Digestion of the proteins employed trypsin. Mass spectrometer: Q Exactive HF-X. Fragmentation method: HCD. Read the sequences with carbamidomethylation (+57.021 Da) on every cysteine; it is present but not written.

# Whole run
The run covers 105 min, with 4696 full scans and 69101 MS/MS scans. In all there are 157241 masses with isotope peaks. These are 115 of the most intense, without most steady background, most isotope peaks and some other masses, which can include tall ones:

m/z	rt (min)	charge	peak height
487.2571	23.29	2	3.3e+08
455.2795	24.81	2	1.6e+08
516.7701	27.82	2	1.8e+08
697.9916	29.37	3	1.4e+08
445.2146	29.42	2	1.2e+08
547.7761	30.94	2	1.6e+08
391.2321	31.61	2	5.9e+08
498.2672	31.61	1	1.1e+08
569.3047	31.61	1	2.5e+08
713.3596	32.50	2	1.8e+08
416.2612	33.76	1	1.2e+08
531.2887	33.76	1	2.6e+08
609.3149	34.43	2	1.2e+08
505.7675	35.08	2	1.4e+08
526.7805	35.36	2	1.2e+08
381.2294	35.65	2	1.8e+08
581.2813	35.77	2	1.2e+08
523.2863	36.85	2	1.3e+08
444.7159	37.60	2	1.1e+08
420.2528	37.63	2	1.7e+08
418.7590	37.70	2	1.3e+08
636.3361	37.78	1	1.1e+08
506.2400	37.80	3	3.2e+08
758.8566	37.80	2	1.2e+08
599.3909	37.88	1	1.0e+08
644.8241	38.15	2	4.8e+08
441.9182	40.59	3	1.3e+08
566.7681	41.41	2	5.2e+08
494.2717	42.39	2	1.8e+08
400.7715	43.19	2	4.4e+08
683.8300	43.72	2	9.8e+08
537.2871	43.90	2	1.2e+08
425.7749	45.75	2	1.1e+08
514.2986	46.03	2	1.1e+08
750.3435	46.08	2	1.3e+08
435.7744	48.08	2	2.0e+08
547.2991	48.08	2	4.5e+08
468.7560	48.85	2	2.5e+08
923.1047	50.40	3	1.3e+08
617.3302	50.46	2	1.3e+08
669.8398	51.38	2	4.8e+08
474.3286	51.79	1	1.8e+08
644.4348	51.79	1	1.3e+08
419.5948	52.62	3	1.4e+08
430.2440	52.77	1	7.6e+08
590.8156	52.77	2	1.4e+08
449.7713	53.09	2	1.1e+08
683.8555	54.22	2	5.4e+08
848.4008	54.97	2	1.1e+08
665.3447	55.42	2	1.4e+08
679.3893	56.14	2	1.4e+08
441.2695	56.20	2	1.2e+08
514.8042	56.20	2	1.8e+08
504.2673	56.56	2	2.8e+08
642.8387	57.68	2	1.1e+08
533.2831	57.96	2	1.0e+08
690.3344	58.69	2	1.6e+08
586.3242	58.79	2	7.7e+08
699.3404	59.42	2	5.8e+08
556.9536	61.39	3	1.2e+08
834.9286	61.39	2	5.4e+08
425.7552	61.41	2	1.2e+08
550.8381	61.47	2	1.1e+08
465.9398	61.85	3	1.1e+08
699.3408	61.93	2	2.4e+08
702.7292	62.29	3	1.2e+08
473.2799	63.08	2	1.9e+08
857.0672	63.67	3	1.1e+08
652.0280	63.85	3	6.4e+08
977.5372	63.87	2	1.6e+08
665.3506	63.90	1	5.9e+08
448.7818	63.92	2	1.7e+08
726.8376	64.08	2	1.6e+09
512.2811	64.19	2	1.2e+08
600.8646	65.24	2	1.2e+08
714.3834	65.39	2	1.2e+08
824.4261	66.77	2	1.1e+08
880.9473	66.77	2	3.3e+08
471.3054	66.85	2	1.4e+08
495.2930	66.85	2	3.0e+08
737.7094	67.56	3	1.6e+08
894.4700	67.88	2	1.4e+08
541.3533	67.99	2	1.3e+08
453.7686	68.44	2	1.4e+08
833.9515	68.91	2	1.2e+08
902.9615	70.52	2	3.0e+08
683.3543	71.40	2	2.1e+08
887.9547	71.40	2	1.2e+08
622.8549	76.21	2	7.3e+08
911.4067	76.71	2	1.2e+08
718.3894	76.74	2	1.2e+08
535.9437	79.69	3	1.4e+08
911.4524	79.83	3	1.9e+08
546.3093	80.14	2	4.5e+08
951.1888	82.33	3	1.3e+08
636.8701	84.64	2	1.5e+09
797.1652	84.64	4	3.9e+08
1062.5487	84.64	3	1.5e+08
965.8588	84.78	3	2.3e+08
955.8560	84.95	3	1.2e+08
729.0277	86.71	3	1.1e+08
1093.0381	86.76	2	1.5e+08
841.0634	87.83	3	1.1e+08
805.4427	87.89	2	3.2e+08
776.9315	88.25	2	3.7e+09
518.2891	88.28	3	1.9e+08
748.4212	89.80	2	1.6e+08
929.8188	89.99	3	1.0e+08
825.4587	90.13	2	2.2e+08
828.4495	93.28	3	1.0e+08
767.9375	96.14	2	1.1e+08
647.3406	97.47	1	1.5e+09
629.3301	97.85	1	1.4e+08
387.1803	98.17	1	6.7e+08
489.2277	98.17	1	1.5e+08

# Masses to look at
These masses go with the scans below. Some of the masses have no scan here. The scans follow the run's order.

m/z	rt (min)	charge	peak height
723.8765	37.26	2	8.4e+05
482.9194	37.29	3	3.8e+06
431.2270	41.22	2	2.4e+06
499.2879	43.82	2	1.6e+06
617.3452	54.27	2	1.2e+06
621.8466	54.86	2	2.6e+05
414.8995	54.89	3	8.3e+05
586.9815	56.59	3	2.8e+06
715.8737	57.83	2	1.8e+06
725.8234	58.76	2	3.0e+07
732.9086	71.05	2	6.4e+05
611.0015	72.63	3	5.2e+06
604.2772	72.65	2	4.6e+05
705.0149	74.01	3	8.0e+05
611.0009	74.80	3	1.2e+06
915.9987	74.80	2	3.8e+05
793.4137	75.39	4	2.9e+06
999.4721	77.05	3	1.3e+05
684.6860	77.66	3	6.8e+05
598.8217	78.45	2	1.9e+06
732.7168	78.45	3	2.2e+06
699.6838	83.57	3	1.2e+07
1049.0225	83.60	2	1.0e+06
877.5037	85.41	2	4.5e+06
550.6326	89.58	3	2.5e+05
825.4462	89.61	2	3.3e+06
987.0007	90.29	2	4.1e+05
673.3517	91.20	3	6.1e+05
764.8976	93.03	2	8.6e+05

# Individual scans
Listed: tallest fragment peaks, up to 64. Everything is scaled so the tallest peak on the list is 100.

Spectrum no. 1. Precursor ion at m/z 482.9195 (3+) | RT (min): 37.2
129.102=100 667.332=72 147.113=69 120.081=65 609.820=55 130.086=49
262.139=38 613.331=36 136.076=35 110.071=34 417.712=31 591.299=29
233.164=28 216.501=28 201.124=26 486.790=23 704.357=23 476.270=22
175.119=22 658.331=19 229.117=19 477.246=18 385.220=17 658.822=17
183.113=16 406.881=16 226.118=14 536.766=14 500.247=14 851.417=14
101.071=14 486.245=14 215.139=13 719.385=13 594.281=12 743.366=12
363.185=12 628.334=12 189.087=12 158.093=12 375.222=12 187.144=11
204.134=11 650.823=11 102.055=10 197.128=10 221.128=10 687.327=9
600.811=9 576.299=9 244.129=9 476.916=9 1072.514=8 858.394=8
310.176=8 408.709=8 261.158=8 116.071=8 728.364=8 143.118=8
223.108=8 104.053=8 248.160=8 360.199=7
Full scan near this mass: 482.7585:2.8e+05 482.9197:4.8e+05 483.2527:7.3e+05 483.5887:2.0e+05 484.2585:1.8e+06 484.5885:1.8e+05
Candidate: LDLRDDKDTIDK, 0.99
Peak labels:
- y1, 147.113
- y2, 262.139
- y3, 375.222
- y4, 476.270
- y5, 591.299
- y6, 719.385
- y6++, 360.199
- y7++, 417.712
- y10++, 609.820
- y10+++, 406.881
- y11++, 667.332
- b2, 229.117
- b5, 613.331
- b6, 728.364
- b8++, 486.245
- b9, 1072.514
- b9++, 536.766
- b11++, 650.823
- y1-H2O, 129.102
- y1-NH3, 130.086
- y2-H2O, 244.129
- y7-H2O++, 408.709
- y10-H2O++, 600.811
- y11-H2O++, 658.331
- y11-NH3++, 658.822
- a2, 201.124
- prec-H2O+++, 476.916
- prec-NH3+++, 477.246
- int(TI-CO), 187.144
- int(TI-H2O), 197.128
- int(TI), 215.139
- int(DLR), 385.220
- int(DLRD), 500.247

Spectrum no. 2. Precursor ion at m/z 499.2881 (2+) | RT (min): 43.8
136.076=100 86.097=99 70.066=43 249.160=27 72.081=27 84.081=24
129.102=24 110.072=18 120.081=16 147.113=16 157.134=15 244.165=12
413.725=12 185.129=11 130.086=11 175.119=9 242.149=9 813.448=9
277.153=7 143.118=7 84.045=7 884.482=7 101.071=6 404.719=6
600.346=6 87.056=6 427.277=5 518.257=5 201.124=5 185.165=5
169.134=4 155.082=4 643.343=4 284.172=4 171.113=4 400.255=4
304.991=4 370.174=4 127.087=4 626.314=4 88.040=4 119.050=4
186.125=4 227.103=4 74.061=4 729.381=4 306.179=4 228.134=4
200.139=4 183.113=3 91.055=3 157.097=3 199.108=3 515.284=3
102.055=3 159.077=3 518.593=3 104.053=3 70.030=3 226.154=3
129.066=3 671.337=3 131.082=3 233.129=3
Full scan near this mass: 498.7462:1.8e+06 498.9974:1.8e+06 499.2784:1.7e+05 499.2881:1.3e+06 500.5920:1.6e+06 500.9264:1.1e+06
Candidate: IAGIQN[Deamidated]GVPK, 0.99
Peak labels:
- y1, 147.113
- y2, 244.165
- y4, 400.255
- y5, 515.284
- y6, 643.343
- y8, 813.448
- y9, 884.482
- b2, 185.129
- b3, 242.149
- y1-H2O, 129.102
- y1-NH3, 130.086
- y2-H2O, 226.154
- y6-NH3, 626.314
- a2, 157.134
- int(AG), 129.066
- int(GI-CO), 143.118
- int(GV), 157.097
- int(GI), 171.113
- imm(P), 70.066
- imm(V), 72.081
- imm(Q-NH3), 84.045
- imm(K-NH3), 84.081
- imm(L/I), 86.097
- imm(Q), 101.071

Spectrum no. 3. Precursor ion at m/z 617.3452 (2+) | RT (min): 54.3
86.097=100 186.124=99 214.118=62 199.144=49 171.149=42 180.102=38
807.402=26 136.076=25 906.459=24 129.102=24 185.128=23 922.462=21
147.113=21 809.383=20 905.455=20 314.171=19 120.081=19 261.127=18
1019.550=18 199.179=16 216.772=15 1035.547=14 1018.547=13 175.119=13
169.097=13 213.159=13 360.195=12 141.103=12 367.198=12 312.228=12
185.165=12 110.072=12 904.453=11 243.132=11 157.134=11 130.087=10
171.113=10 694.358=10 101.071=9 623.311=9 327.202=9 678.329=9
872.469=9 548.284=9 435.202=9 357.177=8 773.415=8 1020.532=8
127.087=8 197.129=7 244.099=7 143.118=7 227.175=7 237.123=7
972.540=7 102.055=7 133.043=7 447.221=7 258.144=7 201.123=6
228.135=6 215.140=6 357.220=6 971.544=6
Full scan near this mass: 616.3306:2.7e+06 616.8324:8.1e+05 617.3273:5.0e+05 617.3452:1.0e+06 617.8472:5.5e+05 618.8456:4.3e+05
Candidate: VVILDAGAQYGK, 0.99
Peak labels:
- y1, 147.113
- y3, 367.198
- y6, 623.311
- y7, 694.358
- y8, 809.383
- y9, 922.462
- y10, 1035.547
- b2, 199.144
- b3, 312.228
- y1-H2O, 129.102
- y1-NH3, 130.087
- y2-H2O, 186.124
- y9-H2O, 904.453
- a2, 171.149
- int(LDAG), 357.177
- imm(L/I), 86.097
- imm(Q), 101.071
- imm(Y), 136.076

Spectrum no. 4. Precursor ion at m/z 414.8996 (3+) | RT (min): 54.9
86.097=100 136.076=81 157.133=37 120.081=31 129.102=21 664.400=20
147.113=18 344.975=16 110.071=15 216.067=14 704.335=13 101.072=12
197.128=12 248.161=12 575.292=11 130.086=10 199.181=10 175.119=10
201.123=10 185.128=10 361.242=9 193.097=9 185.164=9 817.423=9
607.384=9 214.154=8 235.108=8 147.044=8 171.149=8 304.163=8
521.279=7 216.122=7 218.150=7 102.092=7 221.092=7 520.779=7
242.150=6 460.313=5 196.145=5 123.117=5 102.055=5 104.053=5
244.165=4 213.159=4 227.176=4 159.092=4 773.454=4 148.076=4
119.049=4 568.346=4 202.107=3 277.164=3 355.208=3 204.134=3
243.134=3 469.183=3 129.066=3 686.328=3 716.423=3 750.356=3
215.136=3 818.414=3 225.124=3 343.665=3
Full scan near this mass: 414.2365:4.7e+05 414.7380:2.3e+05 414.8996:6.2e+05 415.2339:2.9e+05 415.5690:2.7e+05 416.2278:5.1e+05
Candidate: ALQLLEGYHAK, 0.99
Peak labels:
- y1, 147.113
- y2, 218.150
- y3, 355.208
- y5, 575.292
- y6, 704.335
- y7, 817.423
- b2, 185.128
- y1-H2O, 129.102
- y1-NH3, 130.086
- y2-NH3, 201.123
- y6-H2O, 686.328
- y6-H2O++, 343.665
- y9-H2O++, 520.779
- a2, 157.133
- int(GY-CO), 193.097
- int(LL-CO), 199.181
- int(LQ-CO), 214.154
- int(GY), 221.092
- int(LE-H2O), 225.124
- int(LL), 227.176
- int(LQ), 242.150
- int(LE), 243.134
- imm(L/I), 86.097
- imm(Q), 101.072
- imm(E), 102.055
- imm(H), 110.071
- imm(Y), 136.076
- y9-H2O++ iso1, 521.279

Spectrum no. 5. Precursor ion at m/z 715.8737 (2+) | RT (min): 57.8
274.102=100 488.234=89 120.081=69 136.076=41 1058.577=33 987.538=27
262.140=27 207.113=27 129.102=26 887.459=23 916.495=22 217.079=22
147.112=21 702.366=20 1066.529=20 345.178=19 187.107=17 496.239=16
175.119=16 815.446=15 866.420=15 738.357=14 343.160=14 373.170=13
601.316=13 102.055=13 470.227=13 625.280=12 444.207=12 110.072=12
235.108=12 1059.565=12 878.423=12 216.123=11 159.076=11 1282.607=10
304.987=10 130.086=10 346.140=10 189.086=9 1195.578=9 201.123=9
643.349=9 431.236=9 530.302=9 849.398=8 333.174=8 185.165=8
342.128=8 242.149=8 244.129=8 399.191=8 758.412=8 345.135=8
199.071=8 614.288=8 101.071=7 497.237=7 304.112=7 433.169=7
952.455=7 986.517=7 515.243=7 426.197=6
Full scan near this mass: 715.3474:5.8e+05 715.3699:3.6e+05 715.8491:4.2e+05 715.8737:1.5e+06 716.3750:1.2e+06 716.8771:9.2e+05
Candidate: none found

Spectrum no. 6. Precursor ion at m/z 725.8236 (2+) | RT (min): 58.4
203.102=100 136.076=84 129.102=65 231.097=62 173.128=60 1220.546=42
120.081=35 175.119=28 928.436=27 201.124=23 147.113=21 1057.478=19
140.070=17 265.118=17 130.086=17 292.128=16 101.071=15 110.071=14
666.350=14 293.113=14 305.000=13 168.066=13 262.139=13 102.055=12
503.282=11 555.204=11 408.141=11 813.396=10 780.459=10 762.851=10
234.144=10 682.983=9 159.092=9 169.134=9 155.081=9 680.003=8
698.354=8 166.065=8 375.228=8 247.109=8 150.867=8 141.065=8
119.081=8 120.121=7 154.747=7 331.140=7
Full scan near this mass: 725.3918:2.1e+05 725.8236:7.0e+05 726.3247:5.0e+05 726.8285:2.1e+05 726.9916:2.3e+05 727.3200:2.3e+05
Candidate: TEYEDFYQIDK, 0.99
Peak labels:
- y1, 147.113
- y2, 262.139
- y3, 375.228
- y4, 503.282
- y5, 666.350
- y7, 928.436
- y8, 1057.478
- y9, 1220.546
- b2, 231.097
- y1-H2O, 129.102
- y1-NH3, 130.086
- a2, 203.102
- int(EY-CO), 265.118
- int(YQ), 292.128
- int(EY), 293.113
- int(YED), 408.141
- int(YEDF), 555.204
- imm(Q), 101.071
- imm(E), 102.055
- imm(F), 120.081
- imm(Y), 136.076

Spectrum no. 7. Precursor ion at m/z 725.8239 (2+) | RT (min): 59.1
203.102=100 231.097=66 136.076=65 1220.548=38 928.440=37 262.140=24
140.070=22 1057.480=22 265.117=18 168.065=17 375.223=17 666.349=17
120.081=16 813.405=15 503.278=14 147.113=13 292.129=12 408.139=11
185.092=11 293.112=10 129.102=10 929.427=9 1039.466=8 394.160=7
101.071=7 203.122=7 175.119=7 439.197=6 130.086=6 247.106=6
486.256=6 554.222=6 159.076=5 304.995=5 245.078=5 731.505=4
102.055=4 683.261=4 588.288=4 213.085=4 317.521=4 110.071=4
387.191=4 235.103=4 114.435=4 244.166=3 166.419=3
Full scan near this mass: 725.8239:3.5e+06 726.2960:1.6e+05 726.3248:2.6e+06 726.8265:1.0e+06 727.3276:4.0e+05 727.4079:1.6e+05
The same precursor as scan 6. Shared peaks include that scan's y1, y2, y3, y4, y5, y7, y8 and y9.
Candidate: TEYEDFYQIDK, 0.99
Peak labels:
- y1, 147.113
- y2, 262.140
- y3, 375.223
- y4, 503.278
- y5, 666.349
- y6, 813.405
- y7, 928.440
- y8, 1057.480
- y9, 1220.548
- b2, 231.097
- b3, 394.160
- y1-H2O, 129.102
- y1-NH3, 130.086
- y4-NH3, 486.256
- y8-H2O, 1039.466
- b2-H2O, 213.085
- a2, 203.102
- int(ED), 245.078
- int(EY-CO), 265.117
- int(YQ), 292.129
- int(EY), 293.112
- int(YED), 408.139
- int(FYQ), 439.197
- int(DFYQ), 554.222
- imm(Q), 101.071
- imm(E), 102.055
- imm(F), 120.081
- imm(Y), 136.076

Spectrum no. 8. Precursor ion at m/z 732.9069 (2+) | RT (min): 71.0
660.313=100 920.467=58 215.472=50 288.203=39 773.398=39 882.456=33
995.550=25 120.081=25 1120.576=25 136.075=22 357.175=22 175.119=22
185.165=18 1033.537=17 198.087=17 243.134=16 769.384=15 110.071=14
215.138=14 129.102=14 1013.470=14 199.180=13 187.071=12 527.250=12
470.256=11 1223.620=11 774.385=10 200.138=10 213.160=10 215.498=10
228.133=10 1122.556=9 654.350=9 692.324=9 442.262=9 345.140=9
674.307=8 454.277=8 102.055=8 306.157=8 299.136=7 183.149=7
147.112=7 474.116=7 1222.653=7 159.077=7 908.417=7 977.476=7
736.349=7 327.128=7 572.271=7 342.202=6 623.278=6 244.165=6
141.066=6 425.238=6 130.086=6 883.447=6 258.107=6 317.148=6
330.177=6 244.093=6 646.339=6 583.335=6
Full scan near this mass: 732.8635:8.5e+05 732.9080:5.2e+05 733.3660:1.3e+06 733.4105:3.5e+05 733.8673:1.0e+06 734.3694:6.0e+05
Candidate: none found

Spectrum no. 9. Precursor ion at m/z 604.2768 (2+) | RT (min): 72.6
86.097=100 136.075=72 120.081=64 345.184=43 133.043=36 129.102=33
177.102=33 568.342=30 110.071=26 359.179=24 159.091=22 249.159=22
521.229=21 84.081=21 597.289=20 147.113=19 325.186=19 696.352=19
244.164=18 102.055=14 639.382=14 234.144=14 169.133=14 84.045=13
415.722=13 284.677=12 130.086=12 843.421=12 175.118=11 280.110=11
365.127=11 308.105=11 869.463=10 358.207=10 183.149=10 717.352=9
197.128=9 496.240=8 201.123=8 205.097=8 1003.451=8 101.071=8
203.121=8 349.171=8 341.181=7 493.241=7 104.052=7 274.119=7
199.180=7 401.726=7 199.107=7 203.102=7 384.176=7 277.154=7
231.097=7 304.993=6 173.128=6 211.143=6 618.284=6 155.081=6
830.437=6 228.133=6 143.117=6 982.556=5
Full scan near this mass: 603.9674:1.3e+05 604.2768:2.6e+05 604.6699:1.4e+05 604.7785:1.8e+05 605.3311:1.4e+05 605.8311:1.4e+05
Candidate: GFCFVTFDSK, 0.99
Peak labels:
- y1, 147.113
- y2, 234.144
- y3, 349.171
- y4, 496.240
- y5, 597.289
- y6, 696.352
- y7, 843.421
- y8, 1003.451
- b2, 205.097
- b3, 365.127
- y1-H2O, 129.102
- y1-NH3, 130.086
- a2, 177.102
- imm(K-NH3), 84.081
- imm(F), 120.081
- imm(C(cam)), 133.043

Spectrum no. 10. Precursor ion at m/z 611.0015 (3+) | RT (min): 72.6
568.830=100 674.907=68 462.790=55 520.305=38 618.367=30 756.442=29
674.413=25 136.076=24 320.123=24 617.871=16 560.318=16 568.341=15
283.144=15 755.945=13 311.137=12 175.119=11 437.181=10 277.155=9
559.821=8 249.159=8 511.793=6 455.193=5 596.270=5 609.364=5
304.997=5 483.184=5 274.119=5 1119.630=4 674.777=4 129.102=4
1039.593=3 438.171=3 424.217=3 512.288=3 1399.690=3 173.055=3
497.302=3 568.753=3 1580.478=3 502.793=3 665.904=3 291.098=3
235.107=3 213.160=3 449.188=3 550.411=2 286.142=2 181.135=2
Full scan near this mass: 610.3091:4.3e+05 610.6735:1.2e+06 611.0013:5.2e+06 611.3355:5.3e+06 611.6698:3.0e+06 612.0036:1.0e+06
Candidate: GDFYLVPN[Deamidated]GVRPVLQR, 0.98
Peak labels:
- y1, 175.119
- y8++, 462.790
- y9, 1039.593
- y9++, 520.305
- y10++, 568.830
- y11++, 618.367
- y12++, 674.907
- y13++, 756.442
- b2, 173.055
- b3, 320.123
- b4, 483.184
- b5, 596.270
- y9-NH3++, 511.793
- y10-NH3, 1119.630
- y10-NH3++, 560.318
- a4, 455.193
- int(LV), 213.160
- int(YL-CO), 249.159
- int(YL), 277.155
- int(FY-CO), 283.144
- int(FY), 311.137
- imm(Y), 136.076

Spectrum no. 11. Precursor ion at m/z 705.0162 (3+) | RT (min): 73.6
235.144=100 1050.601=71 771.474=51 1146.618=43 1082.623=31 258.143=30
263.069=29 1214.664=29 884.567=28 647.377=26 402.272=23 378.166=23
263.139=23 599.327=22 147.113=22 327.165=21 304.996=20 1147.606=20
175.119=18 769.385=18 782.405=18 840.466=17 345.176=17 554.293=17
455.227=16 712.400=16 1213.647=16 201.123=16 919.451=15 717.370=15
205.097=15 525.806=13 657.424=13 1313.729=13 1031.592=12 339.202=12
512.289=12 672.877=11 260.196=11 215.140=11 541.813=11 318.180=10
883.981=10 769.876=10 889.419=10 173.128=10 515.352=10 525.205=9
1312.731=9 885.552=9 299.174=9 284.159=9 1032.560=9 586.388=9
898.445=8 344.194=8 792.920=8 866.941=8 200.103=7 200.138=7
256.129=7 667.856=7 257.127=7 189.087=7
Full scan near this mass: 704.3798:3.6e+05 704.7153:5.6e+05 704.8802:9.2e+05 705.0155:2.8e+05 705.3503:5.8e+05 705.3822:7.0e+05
Candidate: FGIEEGLM[Oxidation]STIHAYTATQK, 0.90
Peak labels:
- y1, 147.113
- y7, 782.405
- y8, 919.451
- y9, 1032.560
- y14++, 769.385
- b2, 205.097
- b3, 318.180
- y2-NH3, 258.143
- y16-H2O++, 889.419

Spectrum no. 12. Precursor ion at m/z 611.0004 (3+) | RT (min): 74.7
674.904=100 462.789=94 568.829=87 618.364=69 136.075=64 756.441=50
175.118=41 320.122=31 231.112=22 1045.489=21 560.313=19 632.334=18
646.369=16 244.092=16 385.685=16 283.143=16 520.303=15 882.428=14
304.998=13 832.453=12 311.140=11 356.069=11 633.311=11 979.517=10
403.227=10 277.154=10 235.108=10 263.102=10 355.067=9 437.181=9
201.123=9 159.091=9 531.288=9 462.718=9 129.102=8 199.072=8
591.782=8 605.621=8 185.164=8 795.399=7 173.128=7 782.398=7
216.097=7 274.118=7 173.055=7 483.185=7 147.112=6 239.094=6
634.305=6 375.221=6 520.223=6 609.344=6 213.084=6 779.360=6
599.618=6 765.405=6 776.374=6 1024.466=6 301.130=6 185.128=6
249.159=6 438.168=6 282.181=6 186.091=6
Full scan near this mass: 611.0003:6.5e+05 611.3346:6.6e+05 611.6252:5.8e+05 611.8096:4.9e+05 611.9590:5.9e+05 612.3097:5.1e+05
The same precursor as scan 10, but 2 min later. The peaks in common include scan 10's b4, y1, y8++, y9++, y10++, y11++, y12++ and y13++.
Candidate: GDFYLVPN[Deamidated]GVRPVLQR, 0.98
Peak labels:
- y1, 175.118
- y8++, 462.789
- y9++, 520.303
- y10++, 568.829
- y11++, 618.364
- y12++, 674.904
- y13++, 756.441
- b2, 173.055
- b3, 320.122
- b4, 483.185
- y10-NH3++, 560.313
- b10-H2O, 1045.489
- int(PN[Deamidated]), 213.084
- int(DF-CO), 235.108
- int(YL-CO), 249.159
- int(DF), 263.102
- int(YL), 277.154
- int(FY-CO), 283.143
- int(FY), 311.140
- imm(Y), 136.075

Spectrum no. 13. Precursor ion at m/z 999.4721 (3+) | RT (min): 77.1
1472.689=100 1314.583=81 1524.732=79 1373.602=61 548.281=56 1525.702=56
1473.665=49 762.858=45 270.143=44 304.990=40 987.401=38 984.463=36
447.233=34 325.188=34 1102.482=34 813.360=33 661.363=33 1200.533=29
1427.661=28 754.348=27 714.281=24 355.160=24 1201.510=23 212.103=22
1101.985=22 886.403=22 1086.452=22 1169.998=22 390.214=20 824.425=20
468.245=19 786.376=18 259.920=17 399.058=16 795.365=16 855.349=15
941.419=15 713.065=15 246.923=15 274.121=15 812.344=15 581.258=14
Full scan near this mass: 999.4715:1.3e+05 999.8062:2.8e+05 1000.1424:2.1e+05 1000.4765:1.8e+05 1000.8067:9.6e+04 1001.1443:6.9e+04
Candidate: ISTVCLPSHN[Deamidated]FDVPLNSECYITGWGK at M+1, 0.85
Peak labels:
- y3, 390.214
- y4, 447.233
- y5, 548.281
- y6, 661.363
- y7, 824.425
- y8, 984.463
- y10, 1200.533
- y11, 1314.583
- y12, 1427.661
- y13, 1524.732
- y13++, 762.858
- y13-NH3++, 754.348
- int(PLN), 325.188

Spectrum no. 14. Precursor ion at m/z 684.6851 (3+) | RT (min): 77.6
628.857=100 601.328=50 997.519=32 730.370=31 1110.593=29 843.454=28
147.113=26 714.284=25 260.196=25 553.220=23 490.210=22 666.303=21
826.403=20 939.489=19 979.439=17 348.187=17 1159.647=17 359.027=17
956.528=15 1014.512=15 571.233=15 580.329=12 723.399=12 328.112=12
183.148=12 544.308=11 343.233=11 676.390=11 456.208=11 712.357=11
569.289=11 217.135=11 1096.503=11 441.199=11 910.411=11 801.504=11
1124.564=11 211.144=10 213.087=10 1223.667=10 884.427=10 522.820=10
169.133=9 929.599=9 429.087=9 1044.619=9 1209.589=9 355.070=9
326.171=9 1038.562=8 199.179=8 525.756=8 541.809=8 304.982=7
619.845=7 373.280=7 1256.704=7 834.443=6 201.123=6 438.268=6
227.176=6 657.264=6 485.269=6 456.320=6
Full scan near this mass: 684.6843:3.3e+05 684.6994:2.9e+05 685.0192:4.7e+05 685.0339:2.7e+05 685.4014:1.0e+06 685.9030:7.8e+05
Candidate: VHDSSMGPVSVLLEGPVGSGK, 0.99
Peak labels:
- y1, 147.113
- y4, 348.187
- y6, 544.308
- y7, 601.328
- y8, 730.370
- y9, 843.454
- b6, 657.264
- b7, 714.284
- b9, 910.411
- b11, 1096.503
- b12, 1209.589
- y8-H2O, 712.357

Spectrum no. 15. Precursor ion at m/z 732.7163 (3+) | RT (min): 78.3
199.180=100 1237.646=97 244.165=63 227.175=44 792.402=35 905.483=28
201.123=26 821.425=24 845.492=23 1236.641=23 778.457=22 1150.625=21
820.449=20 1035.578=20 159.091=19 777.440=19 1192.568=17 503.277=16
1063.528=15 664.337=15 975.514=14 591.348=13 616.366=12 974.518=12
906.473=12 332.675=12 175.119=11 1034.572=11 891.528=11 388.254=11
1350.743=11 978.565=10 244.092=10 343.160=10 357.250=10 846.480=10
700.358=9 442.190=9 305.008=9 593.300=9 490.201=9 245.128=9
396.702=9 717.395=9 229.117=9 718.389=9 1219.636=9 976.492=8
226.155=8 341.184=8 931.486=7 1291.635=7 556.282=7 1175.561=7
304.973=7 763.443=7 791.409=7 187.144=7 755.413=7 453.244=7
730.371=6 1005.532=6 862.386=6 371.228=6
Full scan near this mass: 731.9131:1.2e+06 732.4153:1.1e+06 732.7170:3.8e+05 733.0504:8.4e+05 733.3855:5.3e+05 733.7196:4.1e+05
Candidate: LHDINAQLVEDQGFLDQLK, 0.99
Peak labels:
- y3, 388.254
- y4, 503.277
- y5, 616.366
- y6, 763.443
- y7, 820.449
- y9, 1063.528
- y10, 1192.568
- y11, 1291.635
- b5, 593.300
- b6, 664.337
- b6++, 332.675
- b7, 792.402
- b7++, 396.702
- b8, 905.483
- b8++, 453.244
- y3-NH3, 371.228
- y8-NH3, 931.486
- y10-NH3, 1175.561
- int(DIN), 343.160

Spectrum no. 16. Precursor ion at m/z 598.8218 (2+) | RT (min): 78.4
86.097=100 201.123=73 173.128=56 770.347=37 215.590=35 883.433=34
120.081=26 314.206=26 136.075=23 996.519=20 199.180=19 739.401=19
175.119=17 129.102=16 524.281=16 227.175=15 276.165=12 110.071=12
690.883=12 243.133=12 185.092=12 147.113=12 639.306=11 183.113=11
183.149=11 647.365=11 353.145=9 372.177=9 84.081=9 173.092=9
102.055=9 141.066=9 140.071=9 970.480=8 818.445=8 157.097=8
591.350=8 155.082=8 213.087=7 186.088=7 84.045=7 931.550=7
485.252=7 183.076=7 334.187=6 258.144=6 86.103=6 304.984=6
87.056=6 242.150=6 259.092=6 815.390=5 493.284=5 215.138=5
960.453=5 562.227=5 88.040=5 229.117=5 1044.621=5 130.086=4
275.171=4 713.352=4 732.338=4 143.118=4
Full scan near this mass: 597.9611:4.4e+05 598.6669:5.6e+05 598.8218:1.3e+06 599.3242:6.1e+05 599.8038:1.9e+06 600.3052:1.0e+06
Candidate: SLLLMDTTFR, 0.99
Peak labels:
- y1, 175.119
- y4, 524.281
- y5, 639.306
- y6, 770.347
- y7, 883.433
- y8, 996.519
- b2, 201.123
- b3, 314.206
- b2-H2O, 183.113
- a2, 173.128
- int(LL-CO), 199.180
- int(LL), 227.175
- imm(L/I), 86.097
- imm(D), 88.040
- imm(F), 120.081

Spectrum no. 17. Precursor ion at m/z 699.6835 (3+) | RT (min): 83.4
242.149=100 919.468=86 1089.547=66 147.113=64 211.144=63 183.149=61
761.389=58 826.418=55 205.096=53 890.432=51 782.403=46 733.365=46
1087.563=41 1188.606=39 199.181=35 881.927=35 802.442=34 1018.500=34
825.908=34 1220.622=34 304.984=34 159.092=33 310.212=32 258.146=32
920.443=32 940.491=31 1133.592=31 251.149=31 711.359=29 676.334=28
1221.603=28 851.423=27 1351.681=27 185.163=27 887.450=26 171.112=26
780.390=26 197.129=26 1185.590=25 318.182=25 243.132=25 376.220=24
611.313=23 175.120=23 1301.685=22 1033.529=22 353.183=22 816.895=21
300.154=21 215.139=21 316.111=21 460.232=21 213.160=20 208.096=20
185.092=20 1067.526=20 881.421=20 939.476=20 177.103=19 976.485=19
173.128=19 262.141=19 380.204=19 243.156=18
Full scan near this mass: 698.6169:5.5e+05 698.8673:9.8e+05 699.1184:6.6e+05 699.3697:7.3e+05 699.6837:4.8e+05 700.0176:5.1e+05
Compared with scan 11, the neutral mass is about 16.00 Da lighter. Shared peaks include that scan's b2, b3, y1, y7 and y8. Shifted by that mass, divided by the ion's charge: that scan's y14++ to 761.389.
Candidate: FGIEEGLMSTIHAYTATQK, 0.99
Peak labels:
- y1, 147.113
- y3, 376.220
- y6, 711.359
- y7, 782.403
- y8, 919.468
- y8++, 460.232
- y10, 1133.592
- y11, 1220.622
- y12, 1351.681
- y12++, 676.334
- y14++, 761.389
- y16++, 890.432
- b2, 205.096
- b3, 318.182
- b15++, 825.908
- y2-NH3, 258.146
- y16-H2O++, 881.421
- y16-NH3++, 881.927
- b15-H2O++, 816.895
- a2, 177.103
- int(GIE), 300.154
- int(EEG), 316.111

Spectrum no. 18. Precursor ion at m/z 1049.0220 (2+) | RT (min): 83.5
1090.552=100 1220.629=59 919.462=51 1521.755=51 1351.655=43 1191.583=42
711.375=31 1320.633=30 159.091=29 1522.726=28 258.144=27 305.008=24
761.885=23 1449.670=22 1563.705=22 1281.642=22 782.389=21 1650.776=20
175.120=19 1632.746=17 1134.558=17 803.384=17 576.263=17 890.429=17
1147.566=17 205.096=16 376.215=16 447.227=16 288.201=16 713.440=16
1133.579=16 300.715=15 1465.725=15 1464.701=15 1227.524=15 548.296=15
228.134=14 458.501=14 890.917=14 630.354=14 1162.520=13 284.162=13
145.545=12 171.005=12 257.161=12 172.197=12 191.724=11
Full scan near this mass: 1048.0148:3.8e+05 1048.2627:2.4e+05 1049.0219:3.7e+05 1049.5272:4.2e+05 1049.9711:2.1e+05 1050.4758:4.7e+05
The same neutral mass as scan 17, at another charge and at about the same time. The peaks in common include scan 17's y3, y6, y7, y8, y10, y11, y12 and y16++.
Candidate: FGIEEGLMSTIHAYTATQK, 0.99
Peak labels:
- y3, 376.215
- y5, 548.296
- y6, 711.375
- y7, 782.389
- y8, 919.462
- y10, 1133.579
- y11, 1220.629
- y12, 1351.655
- y14, 1521.755
- y16++, 890.429
- b2, 205.096
- b4, 447.227
- b5, 576.263
- b15, 1650.776
- y2-H2O, 257.161
- y2-NH3, 258.144
- b15-H2O, 1632.746

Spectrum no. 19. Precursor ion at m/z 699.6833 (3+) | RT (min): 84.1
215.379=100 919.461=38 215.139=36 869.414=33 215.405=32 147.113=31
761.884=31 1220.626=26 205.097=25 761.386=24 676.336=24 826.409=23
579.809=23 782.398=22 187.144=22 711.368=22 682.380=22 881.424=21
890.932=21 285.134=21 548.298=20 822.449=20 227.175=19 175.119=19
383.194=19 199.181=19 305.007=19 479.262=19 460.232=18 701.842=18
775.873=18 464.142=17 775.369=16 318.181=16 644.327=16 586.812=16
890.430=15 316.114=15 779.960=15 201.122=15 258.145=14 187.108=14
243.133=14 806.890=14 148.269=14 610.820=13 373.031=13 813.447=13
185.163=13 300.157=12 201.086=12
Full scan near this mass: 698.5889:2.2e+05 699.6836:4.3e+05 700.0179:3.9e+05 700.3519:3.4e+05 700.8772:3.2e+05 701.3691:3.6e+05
The same precursor as scan 17. Recurring here: that scan's y6, y7, y8, y8++, y11, y12++, y14++ and y16++.
Candidate: FGIEEGLMSTIHAYTATQK, 0.99
Peak labels:
- y1, 147.113
- y5, 548.298
- y6, 711.368
- y7, 782.398
- y8, 919.461
- y8++, 460.232
- y11, 1220.626
- y11++, 610.820
- y12++, 676.336
- y14++, 761.386
- y16++, 890.430
- b2, 205.097
- b3, 318.181
- b14++, 775.369
- y2-NH3, 258.145
- y7-NH3++, 383.194
- y16-H2O++, 881.424
- int(GIE), 300.157
- int(EEG), 316.114
- y14++ iso1, 761.884
- b14++ iso1, 775.873
- y16++ iso1, 890.932

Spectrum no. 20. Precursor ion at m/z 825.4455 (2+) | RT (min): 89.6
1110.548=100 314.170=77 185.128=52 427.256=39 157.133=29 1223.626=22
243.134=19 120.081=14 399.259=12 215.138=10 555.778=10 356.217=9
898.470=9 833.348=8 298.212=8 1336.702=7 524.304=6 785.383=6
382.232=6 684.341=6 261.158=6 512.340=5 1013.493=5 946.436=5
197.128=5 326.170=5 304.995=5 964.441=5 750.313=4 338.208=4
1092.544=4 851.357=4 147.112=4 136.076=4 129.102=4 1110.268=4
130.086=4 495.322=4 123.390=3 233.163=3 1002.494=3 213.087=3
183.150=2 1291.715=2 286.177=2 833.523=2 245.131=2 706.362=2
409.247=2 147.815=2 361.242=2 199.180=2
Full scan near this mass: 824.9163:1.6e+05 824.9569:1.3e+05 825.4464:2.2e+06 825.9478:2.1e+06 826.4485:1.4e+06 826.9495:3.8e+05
Candidate: ALEILPDLTCYTIK, 0.99
Peak labels:
- y1, 147.112
- y3, 361.242
- y4, 524.304
- y5, 684.341
- y6, 785.383
- y7, 898.470
- y8, 1013.493
- y9, 1110.548
- y9++, 555.778
- y10, 1223.626
- y11, 1336.702
- b2, 185.128
- b3, 314.170
- b4, 427.256
- y1-H2O, 129.102
- y1-NH3, 130.086
- y9-H2O, 1092.544
- b4-H2O, 409.247
- a2, 157.133
- a3, 286.177
- a4, 399.259
- int(LT-H2O), 197.128
- int(PD), 213.087
- int(LT), 215.138
- int(LE), 243.134
- int(LPD), 326.170
- int(LEI-H2O), 338.208
- int(LEI), 356.217
- int(PDLTCY), 750.313
- imm(Y), 136.076

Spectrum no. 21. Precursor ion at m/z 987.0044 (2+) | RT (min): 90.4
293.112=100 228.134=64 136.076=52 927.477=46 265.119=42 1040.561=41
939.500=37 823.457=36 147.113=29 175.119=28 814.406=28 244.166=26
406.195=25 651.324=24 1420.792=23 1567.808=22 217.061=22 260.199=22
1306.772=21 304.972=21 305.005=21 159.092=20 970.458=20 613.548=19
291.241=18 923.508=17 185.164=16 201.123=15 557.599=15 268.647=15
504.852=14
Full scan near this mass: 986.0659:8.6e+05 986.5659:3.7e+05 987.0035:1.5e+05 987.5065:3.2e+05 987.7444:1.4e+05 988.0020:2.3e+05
Candidate: YEIEGQNVILYFDEIK, 0.95
Peak labels:
- y1, 147.113
- y2, 260.199
- y5, 651.324
- y6, 814.406
- y7, 927.477
- y8, 1040.561
- y13, 1567.808
- b2, 293.112
- b3, 406.195
- a2, 265.119
- imm(Y), 136.076

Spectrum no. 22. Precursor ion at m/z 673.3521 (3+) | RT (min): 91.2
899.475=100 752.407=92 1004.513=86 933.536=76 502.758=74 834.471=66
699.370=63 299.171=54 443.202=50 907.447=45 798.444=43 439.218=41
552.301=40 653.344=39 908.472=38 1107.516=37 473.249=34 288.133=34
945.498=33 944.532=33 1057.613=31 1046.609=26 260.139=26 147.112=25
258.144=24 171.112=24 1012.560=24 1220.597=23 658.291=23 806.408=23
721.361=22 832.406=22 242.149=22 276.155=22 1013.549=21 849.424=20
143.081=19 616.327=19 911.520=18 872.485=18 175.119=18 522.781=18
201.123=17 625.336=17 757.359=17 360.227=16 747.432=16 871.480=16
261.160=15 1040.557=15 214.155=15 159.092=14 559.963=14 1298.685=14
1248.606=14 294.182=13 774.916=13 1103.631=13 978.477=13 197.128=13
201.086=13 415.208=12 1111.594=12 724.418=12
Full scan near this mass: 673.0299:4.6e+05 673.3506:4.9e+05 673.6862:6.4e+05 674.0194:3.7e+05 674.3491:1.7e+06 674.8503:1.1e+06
Candidate: AAEQAHLWAELVFLYEK, 0.99
Peak labels:
- y1, 147.112
- y2, 276.155
- y3, 439.218
- y4, 552.301
- y5, 699.370
- y6, 798.444
- y7, 911.520
- y8, 1040.557
- y9, 1111.594
- b2, 143.081
- b7, 721.361
- b8, 907.447
- b9, 978.477
- b10, 1107.516
- b11, 1220.597
- y2-H2O, 258.144
- int(LVF), 360.227
- imm(W), 159.092

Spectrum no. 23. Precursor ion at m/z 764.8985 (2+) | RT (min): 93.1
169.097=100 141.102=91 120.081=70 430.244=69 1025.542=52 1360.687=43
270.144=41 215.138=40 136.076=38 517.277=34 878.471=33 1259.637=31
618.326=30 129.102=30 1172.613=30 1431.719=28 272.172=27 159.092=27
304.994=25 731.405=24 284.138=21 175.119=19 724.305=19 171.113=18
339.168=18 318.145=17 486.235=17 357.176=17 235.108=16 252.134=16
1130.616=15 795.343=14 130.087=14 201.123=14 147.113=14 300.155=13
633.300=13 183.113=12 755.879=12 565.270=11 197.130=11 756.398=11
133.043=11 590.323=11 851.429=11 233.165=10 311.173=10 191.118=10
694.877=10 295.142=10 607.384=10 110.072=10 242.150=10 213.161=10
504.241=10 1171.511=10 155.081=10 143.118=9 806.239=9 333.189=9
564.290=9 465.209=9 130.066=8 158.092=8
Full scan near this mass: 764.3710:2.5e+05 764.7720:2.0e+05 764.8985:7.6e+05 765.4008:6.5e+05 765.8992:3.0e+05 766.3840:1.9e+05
Candidate: PATSFFFLTSPWK, 0.99
Peak labels:
- y1, 147.113
- y2, 333.189
- y3, 430.244
- y4, 517.277
- y5, 618.326
- y6, 731.405
- y7, 878.471
- y8, 1025.542
- y9, 1172.613
- y10, 1259.637
- y11, 1360.687
- y12, 1431.719
- b2, 169.097
- b3, 270.144
- b4, 357.176
- b5, 504.241
- y1-H2O, 129.102
- y1-NH3, 130.087
- b3-H2O, 252.134
- b4-H2O, 339.168
- b5-H2O, 486.235
- b6-H2O, 633.300
- a2, 141.102
- a3, 242.150
- prec-H2O++, 755.879
- int(LT-H2O), 197.130
- int(LT), 215.138
- int(SF), 235.108
- int(PW), 284.138
- int(FF), 295.142
- imm(F), 120.081
- imm(W), 159.092

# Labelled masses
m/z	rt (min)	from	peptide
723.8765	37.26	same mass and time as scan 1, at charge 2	LDLRDDKDTIDK
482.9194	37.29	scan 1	LDLRDDKDTIDK
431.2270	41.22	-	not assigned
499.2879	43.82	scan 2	IAGIQN[Deamidated]GVPK
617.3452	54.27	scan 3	VVILDAGAQYGK
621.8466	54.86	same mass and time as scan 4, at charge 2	ALQLLEGYHAK
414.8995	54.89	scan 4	ALQLLEGYHAK
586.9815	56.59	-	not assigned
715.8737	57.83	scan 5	not assigned
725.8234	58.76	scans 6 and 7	TEYEDFYQIDK
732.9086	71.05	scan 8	not assigned
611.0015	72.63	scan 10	GDFYLVPN[Deamidated]GVRPVLQR
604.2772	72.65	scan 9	GFCFVTFDSK
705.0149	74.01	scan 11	FGIEEGLM[Oxidation]STIHAYTATQK
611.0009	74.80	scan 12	GDFYLVPN[Deamidated]GVRPVLQR
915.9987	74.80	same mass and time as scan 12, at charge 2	GDFYLVPN[Deamidated]GVRPVLQR
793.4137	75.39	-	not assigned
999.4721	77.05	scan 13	ISTVCLPSHN[Deamidated]FDVPLNSECYITGWGK at M+1
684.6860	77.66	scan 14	VHDSSMGPVSVLLEGPVGSGK
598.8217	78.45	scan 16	SLLLMDTTFR
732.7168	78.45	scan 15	LHDINAQLVEDQGFLDQLK
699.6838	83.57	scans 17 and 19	FGIEEGLMSTIHAYTATQK
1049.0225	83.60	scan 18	FGIEEGLMSTIHAYTATQK
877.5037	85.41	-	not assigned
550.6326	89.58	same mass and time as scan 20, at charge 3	ALEILPDLTCYTIK
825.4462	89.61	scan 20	ALEILPDLTCYTIK
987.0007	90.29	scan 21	YEIEGQNVILYFDEIK
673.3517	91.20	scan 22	AAEQAHLWAELVFLYEK
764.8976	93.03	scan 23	PATSFFFLTSPWK